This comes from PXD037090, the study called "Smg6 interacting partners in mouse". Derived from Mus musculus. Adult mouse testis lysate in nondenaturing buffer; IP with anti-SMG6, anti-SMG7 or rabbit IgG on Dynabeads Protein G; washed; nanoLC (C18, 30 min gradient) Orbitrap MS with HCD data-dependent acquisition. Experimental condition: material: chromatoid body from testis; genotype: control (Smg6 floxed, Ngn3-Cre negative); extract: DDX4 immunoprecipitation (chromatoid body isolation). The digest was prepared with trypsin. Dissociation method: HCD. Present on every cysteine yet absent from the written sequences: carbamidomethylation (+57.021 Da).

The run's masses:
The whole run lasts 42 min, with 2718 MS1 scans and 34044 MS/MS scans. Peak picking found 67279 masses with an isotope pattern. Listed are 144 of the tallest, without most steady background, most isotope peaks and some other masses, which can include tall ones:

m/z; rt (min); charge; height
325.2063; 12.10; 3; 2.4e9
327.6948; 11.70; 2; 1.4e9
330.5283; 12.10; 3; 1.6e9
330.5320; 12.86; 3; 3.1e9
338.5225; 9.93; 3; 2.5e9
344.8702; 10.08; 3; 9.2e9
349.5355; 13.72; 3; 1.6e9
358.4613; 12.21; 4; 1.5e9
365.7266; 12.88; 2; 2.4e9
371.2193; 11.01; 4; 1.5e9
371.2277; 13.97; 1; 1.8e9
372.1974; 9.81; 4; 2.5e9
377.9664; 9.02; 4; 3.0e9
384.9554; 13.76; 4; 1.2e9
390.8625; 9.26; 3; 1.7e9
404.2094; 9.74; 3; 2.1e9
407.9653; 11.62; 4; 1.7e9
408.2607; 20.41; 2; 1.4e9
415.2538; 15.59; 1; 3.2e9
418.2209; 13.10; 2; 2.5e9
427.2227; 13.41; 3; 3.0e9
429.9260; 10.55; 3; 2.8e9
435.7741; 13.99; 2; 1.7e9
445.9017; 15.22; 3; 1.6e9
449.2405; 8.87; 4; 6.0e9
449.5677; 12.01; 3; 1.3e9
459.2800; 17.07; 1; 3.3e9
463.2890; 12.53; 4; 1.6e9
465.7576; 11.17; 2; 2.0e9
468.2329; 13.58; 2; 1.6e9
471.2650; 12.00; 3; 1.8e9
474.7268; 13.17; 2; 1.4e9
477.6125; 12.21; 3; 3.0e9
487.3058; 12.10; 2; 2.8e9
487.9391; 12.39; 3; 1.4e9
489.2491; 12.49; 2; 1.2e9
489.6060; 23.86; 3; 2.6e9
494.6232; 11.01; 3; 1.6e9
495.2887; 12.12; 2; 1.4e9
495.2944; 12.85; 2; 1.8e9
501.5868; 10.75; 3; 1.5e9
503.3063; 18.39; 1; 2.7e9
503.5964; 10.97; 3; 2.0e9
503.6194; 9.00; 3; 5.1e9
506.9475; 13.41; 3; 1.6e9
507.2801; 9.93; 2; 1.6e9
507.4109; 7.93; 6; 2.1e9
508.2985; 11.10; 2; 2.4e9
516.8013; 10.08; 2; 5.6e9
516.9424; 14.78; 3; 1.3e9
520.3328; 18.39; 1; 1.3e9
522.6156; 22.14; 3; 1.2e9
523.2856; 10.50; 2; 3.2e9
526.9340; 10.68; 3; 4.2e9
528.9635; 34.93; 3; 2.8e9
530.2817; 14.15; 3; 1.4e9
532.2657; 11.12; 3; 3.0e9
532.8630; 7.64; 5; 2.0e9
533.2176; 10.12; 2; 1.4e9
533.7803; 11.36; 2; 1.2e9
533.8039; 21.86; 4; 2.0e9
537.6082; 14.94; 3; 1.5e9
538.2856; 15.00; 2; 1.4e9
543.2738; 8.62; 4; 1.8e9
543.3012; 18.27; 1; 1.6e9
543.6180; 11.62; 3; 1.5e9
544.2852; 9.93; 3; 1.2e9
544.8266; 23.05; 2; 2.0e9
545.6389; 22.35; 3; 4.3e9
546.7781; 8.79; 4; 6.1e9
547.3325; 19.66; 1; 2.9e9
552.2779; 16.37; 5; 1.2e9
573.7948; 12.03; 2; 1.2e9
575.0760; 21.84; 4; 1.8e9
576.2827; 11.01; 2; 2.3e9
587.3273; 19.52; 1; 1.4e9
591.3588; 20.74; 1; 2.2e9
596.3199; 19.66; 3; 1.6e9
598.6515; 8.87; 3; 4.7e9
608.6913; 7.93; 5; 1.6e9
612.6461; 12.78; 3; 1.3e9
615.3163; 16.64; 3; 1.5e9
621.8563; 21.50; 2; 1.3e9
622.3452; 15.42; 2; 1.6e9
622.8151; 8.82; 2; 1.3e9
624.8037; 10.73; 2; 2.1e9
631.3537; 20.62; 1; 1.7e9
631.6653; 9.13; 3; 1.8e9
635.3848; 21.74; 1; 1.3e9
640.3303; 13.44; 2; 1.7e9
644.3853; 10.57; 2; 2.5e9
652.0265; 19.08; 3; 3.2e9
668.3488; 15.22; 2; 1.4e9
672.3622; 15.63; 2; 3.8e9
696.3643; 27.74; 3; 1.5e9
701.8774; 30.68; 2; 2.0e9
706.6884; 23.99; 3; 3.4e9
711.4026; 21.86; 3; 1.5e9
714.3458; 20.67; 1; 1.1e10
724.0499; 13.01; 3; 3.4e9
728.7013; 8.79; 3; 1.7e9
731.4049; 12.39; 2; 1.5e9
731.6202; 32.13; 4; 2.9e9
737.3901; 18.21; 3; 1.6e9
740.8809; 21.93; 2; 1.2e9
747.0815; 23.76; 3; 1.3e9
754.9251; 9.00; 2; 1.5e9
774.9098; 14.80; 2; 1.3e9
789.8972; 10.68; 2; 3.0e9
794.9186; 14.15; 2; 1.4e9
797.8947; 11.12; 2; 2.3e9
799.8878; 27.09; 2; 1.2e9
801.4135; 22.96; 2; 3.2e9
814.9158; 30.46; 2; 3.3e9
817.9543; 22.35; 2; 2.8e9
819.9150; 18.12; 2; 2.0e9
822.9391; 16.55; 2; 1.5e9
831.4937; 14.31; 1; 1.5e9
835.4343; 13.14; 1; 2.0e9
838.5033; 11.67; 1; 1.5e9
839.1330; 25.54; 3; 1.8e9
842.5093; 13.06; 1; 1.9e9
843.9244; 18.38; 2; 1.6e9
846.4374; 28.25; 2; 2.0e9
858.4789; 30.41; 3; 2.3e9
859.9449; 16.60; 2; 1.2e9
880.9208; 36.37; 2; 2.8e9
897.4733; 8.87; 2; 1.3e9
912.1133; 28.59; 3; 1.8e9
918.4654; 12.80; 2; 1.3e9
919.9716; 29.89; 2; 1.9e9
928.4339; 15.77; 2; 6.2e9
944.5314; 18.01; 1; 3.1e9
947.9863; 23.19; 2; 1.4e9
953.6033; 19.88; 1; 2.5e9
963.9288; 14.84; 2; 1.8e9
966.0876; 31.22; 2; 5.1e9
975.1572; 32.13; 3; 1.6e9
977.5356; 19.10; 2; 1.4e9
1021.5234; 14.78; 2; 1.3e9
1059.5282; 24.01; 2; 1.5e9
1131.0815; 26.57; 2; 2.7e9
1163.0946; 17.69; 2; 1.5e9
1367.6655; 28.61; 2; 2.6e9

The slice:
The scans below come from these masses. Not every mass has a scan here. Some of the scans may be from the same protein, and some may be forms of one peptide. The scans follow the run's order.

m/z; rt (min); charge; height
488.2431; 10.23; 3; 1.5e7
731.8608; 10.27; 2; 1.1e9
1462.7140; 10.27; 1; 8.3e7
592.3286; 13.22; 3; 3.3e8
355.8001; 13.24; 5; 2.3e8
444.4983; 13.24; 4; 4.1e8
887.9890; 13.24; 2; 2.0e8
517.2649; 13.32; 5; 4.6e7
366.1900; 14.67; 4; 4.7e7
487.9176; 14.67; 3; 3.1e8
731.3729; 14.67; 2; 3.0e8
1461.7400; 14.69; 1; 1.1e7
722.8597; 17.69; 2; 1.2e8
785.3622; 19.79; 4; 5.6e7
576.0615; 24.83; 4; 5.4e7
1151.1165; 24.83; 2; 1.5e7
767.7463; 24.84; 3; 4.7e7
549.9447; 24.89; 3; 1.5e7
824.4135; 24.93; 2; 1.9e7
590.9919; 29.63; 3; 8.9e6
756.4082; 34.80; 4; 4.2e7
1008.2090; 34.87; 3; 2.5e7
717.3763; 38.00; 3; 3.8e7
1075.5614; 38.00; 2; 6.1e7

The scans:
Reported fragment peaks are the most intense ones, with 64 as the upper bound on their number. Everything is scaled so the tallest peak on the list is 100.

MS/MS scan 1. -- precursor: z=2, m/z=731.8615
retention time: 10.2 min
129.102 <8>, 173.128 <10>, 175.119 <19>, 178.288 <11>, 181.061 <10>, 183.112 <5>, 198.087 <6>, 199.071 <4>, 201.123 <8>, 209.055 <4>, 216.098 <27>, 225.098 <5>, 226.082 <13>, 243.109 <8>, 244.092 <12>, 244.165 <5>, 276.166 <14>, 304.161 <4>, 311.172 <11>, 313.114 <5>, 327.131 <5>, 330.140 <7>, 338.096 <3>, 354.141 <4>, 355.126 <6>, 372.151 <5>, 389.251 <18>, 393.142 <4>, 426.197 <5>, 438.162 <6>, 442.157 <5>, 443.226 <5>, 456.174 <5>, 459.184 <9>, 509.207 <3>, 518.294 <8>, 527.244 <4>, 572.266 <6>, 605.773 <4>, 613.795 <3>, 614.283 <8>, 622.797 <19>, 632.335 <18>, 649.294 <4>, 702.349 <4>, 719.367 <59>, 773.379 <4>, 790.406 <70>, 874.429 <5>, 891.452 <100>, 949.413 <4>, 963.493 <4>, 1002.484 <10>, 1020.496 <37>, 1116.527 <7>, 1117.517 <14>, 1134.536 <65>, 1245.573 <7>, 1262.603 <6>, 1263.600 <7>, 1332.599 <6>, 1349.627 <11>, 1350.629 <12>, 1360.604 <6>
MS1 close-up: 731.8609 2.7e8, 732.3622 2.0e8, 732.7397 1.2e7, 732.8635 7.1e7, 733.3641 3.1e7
Assigned peaks: 173.128 [a2]; 175.119 [y1]; 183.112 [b2-H2O]; 198.087 [internal SQ-H2O]; 201.123 [b2]; 216.098 [internal SQ]; 226.082 [internal NE-H2O]; 243.109 [internal QN]; 244.092 [internal NE]; 276.166 [y2]; 311.172 [b3-H2O]; 330.140 [internal SQN]; 354.141 [internal QNE-H2O]; 372.151 [internal QNE]; 389.251 [y3]; 426.197 [b4-NH3]; 443.226 [b4]; 459.184 [internal SQNE]; 518.294 [y4]; 572.266 [b5]; 622.797 [y11-H2O^2]; 632.335 [y5]; 719.367 [y6]; 773.379 [y7-NH3]; 790.406 [y7]; 874.429 [y8-NH3]; 891.452 [y8]; 1002.484 [y9-H2O]; 1020.496 [y9]; 1116.527 [y10-H2O]; 1117.517 [y10-NH3]; 1134.536 [y10]; 1245.573 [y11-NH3]; 1262.603 [y11]; 1263.600 [y11 M+1]; 1332.599 [y12-NH3]; 1349.627 [y12]; 1350.629 [y12 M+1]
Top hit: ISQNETASNELTR
Posterior probability: 99%
Close rivals: n/a

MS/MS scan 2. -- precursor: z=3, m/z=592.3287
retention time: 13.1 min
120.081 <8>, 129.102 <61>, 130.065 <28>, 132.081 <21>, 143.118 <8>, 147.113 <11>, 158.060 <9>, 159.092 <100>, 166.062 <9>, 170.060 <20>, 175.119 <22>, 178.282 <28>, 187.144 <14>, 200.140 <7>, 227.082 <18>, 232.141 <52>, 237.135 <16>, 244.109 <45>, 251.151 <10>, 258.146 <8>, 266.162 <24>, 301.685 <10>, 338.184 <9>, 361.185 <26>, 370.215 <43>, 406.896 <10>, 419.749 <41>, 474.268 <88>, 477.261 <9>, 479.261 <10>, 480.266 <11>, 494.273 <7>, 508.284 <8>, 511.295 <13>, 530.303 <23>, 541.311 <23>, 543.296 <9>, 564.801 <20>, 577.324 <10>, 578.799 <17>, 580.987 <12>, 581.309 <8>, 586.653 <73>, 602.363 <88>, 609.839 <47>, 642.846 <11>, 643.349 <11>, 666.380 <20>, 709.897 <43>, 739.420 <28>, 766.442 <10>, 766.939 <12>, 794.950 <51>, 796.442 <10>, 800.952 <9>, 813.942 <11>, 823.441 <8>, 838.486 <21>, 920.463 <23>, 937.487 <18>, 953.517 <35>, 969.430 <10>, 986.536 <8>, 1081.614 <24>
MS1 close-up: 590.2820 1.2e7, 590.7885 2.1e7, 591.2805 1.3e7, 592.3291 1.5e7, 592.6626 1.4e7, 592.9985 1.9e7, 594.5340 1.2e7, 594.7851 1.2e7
Assigned peaks: 159.092 [imm W]; 175.119 [y1]; 232.141 [y2]; 237.135 [internal VH]; 244.109 [b2]; 251.151 [internal LH]; 258.146 [internal GLS]; 266.162 [internal HK]; 301.685 [y5^2]; 338.184 [internal SLH]; 361.185 [y3]; 370.215 [y6^2]; 419.749 [y7^2]; 474.268 [y4]; 477.261 [y8^2]; 494.273 [internal LHKD]; 511.295 [y13^3]; 530.303 [y14^3]; 541.311 [y9^2]; 578.799 [b10-NH3^2]; 586.653 [precursor-NH3^3]; 602.363 [y5]; 609.839 [y10^2]; 642.846 [b11-NH3^2]; 643.349 [b11-NH3^2 M+1]; 666.380 [y11^2]; 709.897 [y12^2]; 739.420 [y6]; 766.442 [y13^2]; 766.939 [y13^2 M+1]; 794.950 [y14^2]; 838.486 [y7]; 920.463 [b8-NH3]; 937.487 [b8]; 953.517 [y8]; 1081.614 [y9]
Top hit: WGLSLHKDVHKIEGR
Posterior probability: 99%
Close rivals: n/a

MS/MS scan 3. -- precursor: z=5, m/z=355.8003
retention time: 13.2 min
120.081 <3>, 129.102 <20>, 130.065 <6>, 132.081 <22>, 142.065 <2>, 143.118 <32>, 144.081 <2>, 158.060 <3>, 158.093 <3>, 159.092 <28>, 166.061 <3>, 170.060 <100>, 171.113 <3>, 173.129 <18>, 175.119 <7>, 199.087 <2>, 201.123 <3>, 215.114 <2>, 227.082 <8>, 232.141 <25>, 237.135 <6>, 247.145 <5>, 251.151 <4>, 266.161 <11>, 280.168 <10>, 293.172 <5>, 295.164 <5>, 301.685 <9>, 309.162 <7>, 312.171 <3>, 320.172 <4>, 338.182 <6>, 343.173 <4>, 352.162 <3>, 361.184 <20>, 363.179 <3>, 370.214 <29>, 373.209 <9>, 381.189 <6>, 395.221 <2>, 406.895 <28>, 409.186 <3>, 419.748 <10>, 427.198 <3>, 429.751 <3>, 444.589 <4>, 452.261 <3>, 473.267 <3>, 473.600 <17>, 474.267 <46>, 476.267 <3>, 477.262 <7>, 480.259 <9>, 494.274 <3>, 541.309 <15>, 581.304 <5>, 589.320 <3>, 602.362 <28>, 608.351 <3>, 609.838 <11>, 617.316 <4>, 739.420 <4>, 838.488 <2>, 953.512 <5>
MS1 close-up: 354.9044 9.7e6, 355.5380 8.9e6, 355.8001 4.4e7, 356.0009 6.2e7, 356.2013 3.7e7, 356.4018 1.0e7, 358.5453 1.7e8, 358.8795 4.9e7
The same neutral mass as scan 2, in a different charge state and at about the same time. Shared peaks include that scan's y6, y6^2, y7, y7^2, y8, y8^2, y9^2 and y10^2.
Assigned peaks: 143.118 [internal GL-CO]; 158.093 [y1-NH3]; 159.092 [imm W]; 171.113 [internal GL]; 173.129 [internal LS-CO]; 175.119 [y1]; 201.123 [internal LS]; 215.114 [y2-NH3]; 232.141 [y2]; 237.135 [internal VH]; 247.145 [y6^3]; 251.151 [internal LH]; 266.161 [internal HK]; 280.168 [y7^3]; 293.172 [y5-NH3^2]; 301.685 [y5^2]; 320.172 [internal SLH-H2O]; 338.182 [internal SLH]; 343.173 [y3-H2O]; 352.162 [internal DVH]; 361.184 [y3]; 370.214 [y6^2]; 381.189 [internal HKD]; 406.895 [y10^3]; 419.748 [y7^2]; 444.589 [y11^3]; 473.600 [y12^3]; 474.267 [y4]; 477.262 [y8^2]; 480.259 [internal HKDV]; 494.274 [internal LHKD]; 541.309 [y9^2]; 602.362 [y5]; 609.838 [y10^2]; 739.420 [y6]; 838.488 [y7]; 953.512 [y8]
Top hit: WGLSLHKDVHKIEGR
Posterior probability: 99%
Close rivals: n/a

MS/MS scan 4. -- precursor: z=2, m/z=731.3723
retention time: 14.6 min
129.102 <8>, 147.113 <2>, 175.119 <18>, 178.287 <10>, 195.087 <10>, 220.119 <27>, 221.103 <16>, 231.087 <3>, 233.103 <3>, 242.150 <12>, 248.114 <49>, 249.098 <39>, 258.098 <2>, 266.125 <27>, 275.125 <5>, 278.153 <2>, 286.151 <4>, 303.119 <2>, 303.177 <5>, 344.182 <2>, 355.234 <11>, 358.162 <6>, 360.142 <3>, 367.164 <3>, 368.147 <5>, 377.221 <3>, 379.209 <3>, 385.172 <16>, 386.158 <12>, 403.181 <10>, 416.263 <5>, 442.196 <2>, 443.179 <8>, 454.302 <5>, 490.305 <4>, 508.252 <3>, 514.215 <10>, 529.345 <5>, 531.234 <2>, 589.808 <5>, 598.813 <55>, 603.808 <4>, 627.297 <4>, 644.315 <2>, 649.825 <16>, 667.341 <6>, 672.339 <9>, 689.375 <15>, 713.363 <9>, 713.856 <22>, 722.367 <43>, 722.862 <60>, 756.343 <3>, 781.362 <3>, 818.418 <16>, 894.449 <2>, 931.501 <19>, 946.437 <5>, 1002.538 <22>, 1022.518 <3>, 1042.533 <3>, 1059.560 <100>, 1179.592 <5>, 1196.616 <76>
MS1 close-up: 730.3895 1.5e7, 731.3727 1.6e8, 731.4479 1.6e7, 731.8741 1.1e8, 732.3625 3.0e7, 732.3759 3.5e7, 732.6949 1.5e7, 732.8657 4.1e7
Assigned peaks: 175.119 [y1]; 195.087 [internal HG]; 242.150 [internal LQ]; 248.114 [b2-H2O]; 249.098 [b2-NH3]; 266.125 [b2]; 275.125 [internal HH]; 286.151 [y2-NH3]; 303.177 [y2]; 355.234 [internal LLQ]; 379.209 [internal HGAL]; 385.172 [b3-H2O]; 386.158 [b3-NH3]; 403.181 [b3]; 416.263 [y3]; 442.196 [b4-H2O]; 443.179 [b4-NH3]; 514.215 [b5-NH3]; 529.345 [y4]; 589.808 [y10-H2O^2]; 598.813 [y10^2]; 627.297 [b6-NH3]; 667.341 [y11^2]; 689.375 [y5]; 722.367 [precursor-H2O^2]; 722.862 [precursor-NH3^2]; 756.343 [b7-NH3]; 818.418 [y6]; 931.501 [y7]; 1002.538 [y8]; 1042.533 [y9-NH3]; 1059.560 [y9]; 1179.592 [y10-NH3]; 1196.616 [y10]
Top hit: QHHGALECLLQR
Posterior probability: 99%
Close rivals: n/a

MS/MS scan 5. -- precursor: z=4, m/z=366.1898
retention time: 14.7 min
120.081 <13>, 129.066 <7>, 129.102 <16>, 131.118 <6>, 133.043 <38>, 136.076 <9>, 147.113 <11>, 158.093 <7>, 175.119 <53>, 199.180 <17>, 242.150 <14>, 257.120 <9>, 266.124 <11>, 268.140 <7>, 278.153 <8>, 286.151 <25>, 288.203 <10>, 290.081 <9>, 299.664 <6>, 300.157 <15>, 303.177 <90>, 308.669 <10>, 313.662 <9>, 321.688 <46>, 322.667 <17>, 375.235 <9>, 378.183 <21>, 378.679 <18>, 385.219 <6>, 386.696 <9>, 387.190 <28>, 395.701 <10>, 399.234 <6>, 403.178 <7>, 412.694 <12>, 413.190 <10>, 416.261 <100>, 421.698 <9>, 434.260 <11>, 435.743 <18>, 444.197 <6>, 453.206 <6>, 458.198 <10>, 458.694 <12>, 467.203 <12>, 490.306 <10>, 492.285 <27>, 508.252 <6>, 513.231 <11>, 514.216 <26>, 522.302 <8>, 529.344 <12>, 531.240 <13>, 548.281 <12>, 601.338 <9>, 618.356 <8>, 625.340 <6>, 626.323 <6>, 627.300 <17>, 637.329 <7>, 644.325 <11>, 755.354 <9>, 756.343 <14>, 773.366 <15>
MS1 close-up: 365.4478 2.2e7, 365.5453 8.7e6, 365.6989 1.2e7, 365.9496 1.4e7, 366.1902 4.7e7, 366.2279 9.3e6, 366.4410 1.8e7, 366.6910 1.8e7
The same neutral mass as scan 4, in a different charge state and at about the same time. The peaks in common include scan 4's b2, y1, y2, y3 and y4.
Assigned peaks: 129.066 [internal GA]; 133.043 [imm C(cam)]; 158.093 [y1-NH3]; 175.119 [y1]; 242.150 [internal LQ]; 257.120 [b5-H2O^2]; 266.124 [b2]; 286.151 [y2-NH3]; 290.081 [internal EC]; 303.177 [y2]; 313.662 [b6-H2O^2]; 322.667 [b6^2]; 378.183 [b7-H2O^2]; 378.679 [b7-NH3^2]; 387.190 [b7^2]; 399.234 [y3-NH3]; 416.261 [y3]; 458.198 [b8-H2O^2]; 458.694 [b8-NH3^2]; 467.203 [b8^2]; 513.231 [b5-H2O]; 514.216 [b5-NH3]; 529.344 [y4]; 531.240 [b5]; 627.300 [b6-NH3]; 644.325 [b6]; 755.354 [b7-H2O]; 756.343 [b7-NH3]; 773.366 [b7]
Top hit: QHHGALECLLQR
Posterior probability: 99%
Close rivals: n/a

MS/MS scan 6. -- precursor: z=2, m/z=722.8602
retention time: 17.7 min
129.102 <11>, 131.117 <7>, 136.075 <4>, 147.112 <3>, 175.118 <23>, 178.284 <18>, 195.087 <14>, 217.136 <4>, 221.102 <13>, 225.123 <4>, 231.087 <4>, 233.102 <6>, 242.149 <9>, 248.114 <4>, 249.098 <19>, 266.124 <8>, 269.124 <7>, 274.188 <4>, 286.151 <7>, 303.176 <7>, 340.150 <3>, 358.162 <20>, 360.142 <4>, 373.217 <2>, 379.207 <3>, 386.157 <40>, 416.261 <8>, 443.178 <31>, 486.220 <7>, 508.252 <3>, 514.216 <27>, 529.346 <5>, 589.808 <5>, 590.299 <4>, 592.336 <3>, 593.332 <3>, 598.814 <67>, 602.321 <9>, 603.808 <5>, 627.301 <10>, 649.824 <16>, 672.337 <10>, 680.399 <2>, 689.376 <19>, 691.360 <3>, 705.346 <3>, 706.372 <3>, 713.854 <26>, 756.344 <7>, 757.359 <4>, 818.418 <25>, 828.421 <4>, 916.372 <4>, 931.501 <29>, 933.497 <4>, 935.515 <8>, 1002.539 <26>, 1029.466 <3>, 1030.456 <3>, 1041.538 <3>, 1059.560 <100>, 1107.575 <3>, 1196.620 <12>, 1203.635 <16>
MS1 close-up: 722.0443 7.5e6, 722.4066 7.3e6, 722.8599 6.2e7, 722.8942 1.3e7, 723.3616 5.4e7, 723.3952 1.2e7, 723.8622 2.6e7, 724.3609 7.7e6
Relative to scan 4, the neutral mass is about 17.02 Da lighter. The peaks in common include that scan's y4, y5, y6, y7, y8, y9, y10 and y10^2. Shifted by that mass: that scan's b2 to 249.098, b3 to 386.157.
Assigned peaks: 175.118 [y1]; 195.087 [internal HG]; 221.102 [a2]; 231.087 [b2-H2O]; 242.149 [internal LQ]; 249.098 [b2]; 266.124 [internal HGA]; 286.151 [y2-NH3]; 303.176 [y2]; 358.162 [a3]; 379.207 [internal HGAL]; 386.157 [b3]; 416.261 [y3]; 443.178 [b4]; 486.220 [a5]; 514.216 [b5]; 529.346 [y4]; 589.808 [y10-H2O^2]; 590.299 [y10-NH3^2]; 598.814 [y10^2]; 627.301 [b6]; 689.376 [y5]; 713.854 [precursor-H2O^2]; 756.344 [b7]; 818.418 [y6]; 916.372 [b8]; 931.501 [y7]; 1002.539 [y8]; 1029.466 [b9]; 1059.560 [y9]; 1196.620 [y10]
Top hit: [Gln->pyro-Glu]-QHHGALECLLQR
Posterior probability: 99%
Close rivals: n/a

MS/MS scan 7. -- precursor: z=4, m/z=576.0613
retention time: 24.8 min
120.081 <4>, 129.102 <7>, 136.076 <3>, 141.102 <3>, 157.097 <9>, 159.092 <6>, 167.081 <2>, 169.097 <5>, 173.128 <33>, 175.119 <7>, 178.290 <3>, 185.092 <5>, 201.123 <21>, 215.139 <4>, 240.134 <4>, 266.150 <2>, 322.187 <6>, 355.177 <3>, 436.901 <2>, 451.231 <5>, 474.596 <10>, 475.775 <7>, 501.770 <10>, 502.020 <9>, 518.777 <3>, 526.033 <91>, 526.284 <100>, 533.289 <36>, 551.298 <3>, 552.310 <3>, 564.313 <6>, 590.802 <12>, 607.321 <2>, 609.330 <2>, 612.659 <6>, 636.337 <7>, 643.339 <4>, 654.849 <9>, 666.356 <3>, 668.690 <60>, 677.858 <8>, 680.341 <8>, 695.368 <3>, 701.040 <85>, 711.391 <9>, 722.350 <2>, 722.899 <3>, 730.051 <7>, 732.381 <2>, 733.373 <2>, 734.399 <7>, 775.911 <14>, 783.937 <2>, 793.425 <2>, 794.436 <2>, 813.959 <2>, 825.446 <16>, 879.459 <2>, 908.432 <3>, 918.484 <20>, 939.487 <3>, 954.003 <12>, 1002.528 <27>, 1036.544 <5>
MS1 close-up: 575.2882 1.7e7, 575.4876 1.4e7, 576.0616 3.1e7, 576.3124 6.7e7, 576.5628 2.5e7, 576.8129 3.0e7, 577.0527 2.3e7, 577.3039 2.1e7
Assigned peaks: 136.076 [imm Y]; 141.102 [internal PA-CO]; 157.097 [internal SP-CO]; 159.092 [imm W]; 167.081 [internal SP-H2O]; 169.097 [internal PA]; 173.128 [a2]; 175.119 [y1]; 185.092 [internal SP]; 201.123 [b2]; 266.150 [internal PPA]; 355.177 [internal PAW]; 436.901 [y10^3]; 474.596 [y11^3]; 475.775 [y7^2]; 501.770 [y16^4]; 502.020 [y16^4 M+1]; 526.033 [y17^4]; 526.284 [y17^4 M+1]; 533.289 [y8^2]; 551.298 [internal PPAWV]; 552.310 [y4]; 590.802 [y9^2]; 612.659 [y14^3]; 636.337 [y15^3]; 654.849 [y10^2]; 668.690 [y16^3]; 680.341 [internal PPAWVE]; 701.040 [y17^3]; 711.391 [y11^2]; 730.051 [y18^3]; 775.911 [y12^2]; 794.436 [y6]; 825.446 [y13^2]; 918.484 [y14^2]; 954.003 [y15^2]; 1002.528 [y16^2]
Top hit: ISPPAWVELKDDRIETYIR
Posterior probability: 99%
Close rivals: n/a

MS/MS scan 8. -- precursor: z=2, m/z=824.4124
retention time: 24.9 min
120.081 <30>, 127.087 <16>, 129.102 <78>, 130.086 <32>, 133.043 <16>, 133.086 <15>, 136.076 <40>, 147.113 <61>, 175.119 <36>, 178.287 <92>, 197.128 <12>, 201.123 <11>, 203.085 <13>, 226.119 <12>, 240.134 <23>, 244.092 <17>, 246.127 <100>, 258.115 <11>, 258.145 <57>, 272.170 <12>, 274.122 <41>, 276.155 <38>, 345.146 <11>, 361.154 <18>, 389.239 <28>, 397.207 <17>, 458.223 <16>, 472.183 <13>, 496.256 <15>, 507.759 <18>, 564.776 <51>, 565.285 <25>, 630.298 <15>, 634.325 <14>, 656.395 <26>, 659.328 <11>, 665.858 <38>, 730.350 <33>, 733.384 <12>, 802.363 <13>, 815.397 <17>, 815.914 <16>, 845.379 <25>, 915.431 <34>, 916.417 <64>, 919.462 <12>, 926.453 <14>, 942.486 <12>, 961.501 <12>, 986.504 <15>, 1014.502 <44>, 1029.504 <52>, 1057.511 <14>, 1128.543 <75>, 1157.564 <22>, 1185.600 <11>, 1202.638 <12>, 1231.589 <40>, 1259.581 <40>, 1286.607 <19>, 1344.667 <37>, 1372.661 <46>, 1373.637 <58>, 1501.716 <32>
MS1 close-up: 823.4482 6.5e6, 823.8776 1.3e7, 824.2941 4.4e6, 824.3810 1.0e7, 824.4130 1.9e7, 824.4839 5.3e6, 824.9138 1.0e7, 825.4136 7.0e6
Assigned peaks: 129.102 [y1-H2O]; 130.086 [y1-NH3]; 147.113 [y1]; 203.085 [b2]; 258.145 [y2-H2O]; 276.155 [y2]; 389.239 [y3]; 458.223 [b8^2]; 507.759 [b9^2]; 564.776 [b10^2]; 630.298 [b11^2]; 634.325 [y5]; 665.858 [y11^2]; 733.384 [y6]; 802.363 [b7]; 815.397 [precursor-H2O^2]; 815.914 [precursor-NH3^2]; 915.431 [b8]; 986.504 [a9]; 1014.502 [b9]; 1128.543 [b10]; 1202.638 [y10]; 1231.589 [a11]; 1259.581 [b11]; 1344.667 [a12]; 1372.661 [b12]; 1501.716 [b13]
Top hit: AMDQARELVNMLEK
Posterior probability: 99%
Close rivals: n/a

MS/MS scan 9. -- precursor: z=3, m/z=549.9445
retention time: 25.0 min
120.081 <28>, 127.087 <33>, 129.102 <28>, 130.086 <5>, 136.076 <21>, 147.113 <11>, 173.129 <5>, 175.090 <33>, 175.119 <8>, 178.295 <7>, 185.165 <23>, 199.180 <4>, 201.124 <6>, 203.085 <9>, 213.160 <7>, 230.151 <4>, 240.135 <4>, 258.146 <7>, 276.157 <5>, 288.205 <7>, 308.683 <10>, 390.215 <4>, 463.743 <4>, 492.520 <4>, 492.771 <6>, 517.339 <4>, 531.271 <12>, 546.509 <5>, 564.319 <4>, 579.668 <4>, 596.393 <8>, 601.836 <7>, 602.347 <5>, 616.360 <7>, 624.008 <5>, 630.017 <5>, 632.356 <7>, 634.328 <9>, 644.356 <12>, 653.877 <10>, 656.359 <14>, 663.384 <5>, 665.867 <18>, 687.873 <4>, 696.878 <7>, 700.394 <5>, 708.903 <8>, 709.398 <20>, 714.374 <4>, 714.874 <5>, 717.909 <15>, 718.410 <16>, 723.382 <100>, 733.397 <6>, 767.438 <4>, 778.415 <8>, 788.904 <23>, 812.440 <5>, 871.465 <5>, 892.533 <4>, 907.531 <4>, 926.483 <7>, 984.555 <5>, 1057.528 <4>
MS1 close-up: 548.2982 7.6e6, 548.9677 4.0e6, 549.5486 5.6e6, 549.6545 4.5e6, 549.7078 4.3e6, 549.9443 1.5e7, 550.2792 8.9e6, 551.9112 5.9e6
Same neutral mass as scan 8, at another charge and at about the same time. The peaks in common include scan 8's b2, y1, y2, y5, y6 and y11^2.
Assigned peaks: 129.102 [y1-H2O]; 130.086 [y1-NH3]; 147.113 [y1]; 175.090 [a2]; 203.085 [b2]; 258.146 [y2-H2O]; 276.157 [y2]; 601.836 [y10^2]; 634.328 [y5]; 665.867 [y11^2]; 714.374 [y12-H2O^2]; 714.874 [y12-NH3^2]; 723.382 [y12^2]; 733.397 [y6]; 788.904 [y13^2]
Top hit: AMDQARELVNMLEK
Posterior probability: 99%
Close rivals: n/a
Apparently also in the isolation window: YRGPGIYEDLQNYILEKK, charge 4, m/z 550.54; its peaks: 517.339 [y4]; 531.271 [b5]; 644.356 [b6]; 907.531 [y7]

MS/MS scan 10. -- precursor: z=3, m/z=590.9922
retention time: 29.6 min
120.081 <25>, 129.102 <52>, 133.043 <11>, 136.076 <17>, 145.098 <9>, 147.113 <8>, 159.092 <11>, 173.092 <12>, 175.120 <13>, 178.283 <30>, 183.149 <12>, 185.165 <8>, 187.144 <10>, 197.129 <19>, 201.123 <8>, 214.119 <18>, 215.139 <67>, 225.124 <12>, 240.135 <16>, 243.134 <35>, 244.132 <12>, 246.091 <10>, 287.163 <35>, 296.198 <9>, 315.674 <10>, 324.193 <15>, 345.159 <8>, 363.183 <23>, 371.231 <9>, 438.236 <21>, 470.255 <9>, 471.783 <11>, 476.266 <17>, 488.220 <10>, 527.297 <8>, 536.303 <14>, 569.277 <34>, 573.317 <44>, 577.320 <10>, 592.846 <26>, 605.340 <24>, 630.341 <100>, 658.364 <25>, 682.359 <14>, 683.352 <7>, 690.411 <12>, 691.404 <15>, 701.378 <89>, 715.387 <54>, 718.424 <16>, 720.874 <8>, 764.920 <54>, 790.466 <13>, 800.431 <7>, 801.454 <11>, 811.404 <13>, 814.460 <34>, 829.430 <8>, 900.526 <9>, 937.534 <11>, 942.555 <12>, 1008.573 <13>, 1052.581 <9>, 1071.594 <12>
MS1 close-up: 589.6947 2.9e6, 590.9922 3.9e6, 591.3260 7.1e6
Assigned peaks: 175.120 [y1]; 214.119 [internal VN]; 215.139 [a2]; 225.124 [b2-H2O]; 243.134 [b2]; 246.091 [internal NM]; 287.163 [y5^2]; 315.674 [y6^2]; 324.193 [b3-H2O]; 345.159 [internal VNM]; 363.183 [y3]; 371.231 [internal LEK]; 438.236 [b4-H2O]; 470.255 [b8-H2O^2]; 471.783 [y9^2]; 476.266 [y4]; 488.220 [internal NMLE]; 536.303 [y10^2]; 569.277 [b5-H2O]; 573.317 [y5]; 592.846 [y11^2]; 630.341 [y6]; 658.364 [y12^2]; 682.359 [b6-H2O]; 683.352 [b6-NH3]; 701.378 [y7]; 715.387 [y13^2]; 764.920 [y14^2]; 811.404 [b7-H2O]; 814.460 [y8]; 942.555 [y9]; 1052.581 [b9-H2O]; 1071.594 [y10]
Top hit: ELVNMLEKIAGPIGMR
Posterior probability: 99%
Close rivals: n/a

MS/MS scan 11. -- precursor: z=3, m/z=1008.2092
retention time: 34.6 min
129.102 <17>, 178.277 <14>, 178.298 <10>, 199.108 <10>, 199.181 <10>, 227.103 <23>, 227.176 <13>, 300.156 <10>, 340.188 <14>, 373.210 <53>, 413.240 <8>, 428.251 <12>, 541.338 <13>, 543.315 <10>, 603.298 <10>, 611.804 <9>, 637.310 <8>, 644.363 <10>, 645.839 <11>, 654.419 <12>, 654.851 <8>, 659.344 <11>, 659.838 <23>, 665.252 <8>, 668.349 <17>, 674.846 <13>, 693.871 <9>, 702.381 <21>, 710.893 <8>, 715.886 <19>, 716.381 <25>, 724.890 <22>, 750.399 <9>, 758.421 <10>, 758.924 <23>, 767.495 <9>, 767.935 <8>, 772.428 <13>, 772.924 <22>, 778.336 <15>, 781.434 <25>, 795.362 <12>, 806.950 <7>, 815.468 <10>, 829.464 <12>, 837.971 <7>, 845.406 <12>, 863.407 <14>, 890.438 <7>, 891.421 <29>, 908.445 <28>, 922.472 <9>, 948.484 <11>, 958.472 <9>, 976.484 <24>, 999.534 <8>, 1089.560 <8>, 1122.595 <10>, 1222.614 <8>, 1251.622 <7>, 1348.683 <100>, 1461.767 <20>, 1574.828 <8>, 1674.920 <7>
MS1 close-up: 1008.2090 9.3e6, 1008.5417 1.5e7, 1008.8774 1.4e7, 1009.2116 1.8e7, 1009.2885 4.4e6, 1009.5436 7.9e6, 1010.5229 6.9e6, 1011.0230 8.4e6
Assigned peaks: 129.102 [y1-H2O]; 199.108 [internal PE-CO]; 199.181 [internal LL-CO]; 227.103 [internal PE]; 227.176 [internal LL]; 300.156 [internal GEI]; 340.188 [internal LPE]; 373.210 [y3]; 413.240 [internal GEIL]; 428.251 [internal LKGE]; 543.315 [y5]; 603.298 [b11-NH3^2]; 611.804 [b11^2]; 644.363 [y6]; 659.344 [b12-H2O^2]; 659.838 [b12-NH3^2]; 665.252 [b6-NH3]; 668.349 [b12^2]; 674.846 [y12^2]; 715.886 [b13-H2O^2]; 716.381 [b13-NH3^2]; 724.890 [b13^2]; 772.428 [b14-H2O^2]; 772.924 [b14-NH3^2]; 778.336 [b7-NH3]; 781.434 [b14^2]; 795.362 [b7]; 829.464 [b15-NH3^2]; 837.971 [b15^2]; 890.438 [b8-H2O]; 891.421 [b8-NH3]; 908.445 [b8]; 922.472 [y8]; 1122.595 [y10]; 1222.614 [b11]; 1251.622 [y11]; 1348.683 [y12]; 1461.767 [y13]
Top hit: QNNHGMLLKGEILLLPELSFMTGIPEK
Posterior probability: 99%
Close rivals: n/a

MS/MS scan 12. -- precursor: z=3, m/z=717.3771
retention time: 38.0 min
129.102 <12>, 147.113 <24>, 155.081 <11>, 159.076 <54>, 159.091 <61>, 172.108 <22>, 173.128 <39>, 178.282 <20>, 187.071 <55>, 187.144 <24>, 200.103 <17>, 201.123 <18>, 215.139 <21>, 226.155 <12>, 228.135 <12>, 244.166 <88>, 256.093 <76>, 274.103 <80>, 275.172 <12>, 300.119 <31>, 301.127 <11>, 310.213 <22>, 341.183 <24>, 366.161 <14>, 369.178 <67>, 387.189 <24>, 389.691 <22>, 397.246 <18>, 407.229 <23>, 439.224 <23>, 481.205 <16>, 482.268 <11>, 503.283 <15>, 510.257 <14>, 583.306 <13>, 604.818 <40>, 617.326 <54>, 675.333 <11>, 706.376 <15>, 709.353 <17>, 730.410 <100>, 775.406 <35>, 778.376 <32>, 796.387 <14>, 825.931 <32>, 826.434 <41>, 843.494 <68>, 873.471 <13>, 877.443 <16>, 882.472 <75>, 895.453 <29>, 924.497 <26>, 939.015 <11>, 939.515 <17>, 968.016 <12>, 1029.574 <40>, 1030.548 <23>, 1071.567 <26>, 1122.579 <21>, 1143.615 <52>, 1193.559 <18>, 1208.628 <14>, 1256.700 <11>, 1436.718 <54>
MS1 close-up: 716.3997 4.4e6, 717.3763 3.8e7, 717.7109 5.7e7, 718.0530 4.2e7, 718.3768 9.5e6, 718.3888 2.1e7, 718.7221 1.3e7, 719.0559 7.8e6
Assigned peaks: 129.102 [y1-H2O]; 147.113 [y1]; 159.076 [a2]; 159.091 [imm W]; 173.128 [internal SI-CO]; 187.071 [b2]; 187.144 [internal LT-CO]; 201.123 [internal SI]; 215.139 [internal LT]; 226.155 [y2-H2O]; 244.166 [y2]; 256.093 [b3-H2O]; 274.103 [b3]; 366.161 [internal PMH]; 369.178 [b4-H2O]; 387.189 [b4]; 407.229 [y3]; 583.306 [b6-H2O]; 604.818 [y9^2]; 775.406 [y12^2]; 825.931 [y13^2]; 826.434 [y13^2 M+1]; 873.471 [y14-H2O^2]; 882.472 [y14^2]; 924.497 [y7]; 939.015 [y15^2]; 939.515 [y15^2 M+1]; 1071.567 [y8]; 1208.628 [y9]; 1436.718 [y11]
Top hit: DASILTIPMHFWALFYPK
Posterior probability: 99%
Close rivals: n/a

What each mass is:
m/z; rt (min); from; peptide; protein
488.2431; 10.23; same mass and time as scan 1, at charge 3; ISQNETASNELTR; Piwil2
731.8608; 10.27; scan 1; ISQNETASNELTR; Piwil2
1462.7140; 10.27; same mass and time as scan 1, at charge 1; ISQNETASNELTR; Piwil2
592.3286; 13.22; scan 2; WGLSLHKDVHKIEGR; Piwil2
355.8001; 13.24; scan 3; WGLSLHKDVHKIEGR; Piwil2
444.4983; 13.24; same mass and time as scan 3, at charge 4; WGLSLHKDVHKIEGR; Piwil2
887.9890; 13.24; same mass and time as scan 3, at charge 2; WGLSLHKDVHKIEGR; Piwil2
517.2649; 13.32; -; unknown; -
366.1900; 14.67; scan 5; QHHGALECLLQR; Piwil2
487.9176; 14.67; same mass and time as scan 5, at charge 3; QHHGALECLLQR; Piwil2
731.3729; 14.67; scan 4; QHHGALECLLQR; Piwil2
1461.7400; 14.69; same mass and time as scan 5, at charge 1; QHHGALECLLQR; Piwil2
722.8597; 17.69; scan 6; [Gln->pyro-Glu]-QHHGALECLLQR; Piwil2
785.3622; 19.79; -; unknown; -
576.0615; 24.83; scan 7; ISPPAWVELKDDRIETYIR; Piwil2
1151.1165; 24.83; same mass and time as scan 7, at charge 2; ISPPAWVELKDDRIETYIR; Piwil2
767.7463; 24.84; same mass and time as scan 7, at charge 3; ISPPAWVELKDDRIETYIR; Piwil2
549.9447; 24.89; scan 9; AMDQARELVNMLEK; Piwil2
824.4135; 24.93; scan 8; AMDQARELVNMLEK; Piwil2
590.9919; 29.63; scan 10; ELVNMLEKIAGPIGMR; Piwil2
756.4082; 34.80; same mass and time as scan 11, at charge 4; QNNHGMLLKGEILLLPELSFMTGIPEK; Piwil2
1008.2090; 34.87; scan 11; QNNHGMLLKGEILLLPELSFMTGIPEK; Piwil2
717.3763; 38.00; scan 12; DASILTIPMHFWALFYPK; Piwil2
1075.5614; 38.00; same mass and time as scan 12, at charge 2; DASILTIPMHFWALFYPK; Piwil2

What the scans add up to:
- Scans 1, 2, 3, 4, 5, 6, 7, 8, 9, 10, 11 and 12: 8 peptides of Piwi-like protein 2 (Piwil2, Q8CDG1). These scans cover residues 478-504, 525-564, 593-610 and 612-652 of its 971 residues.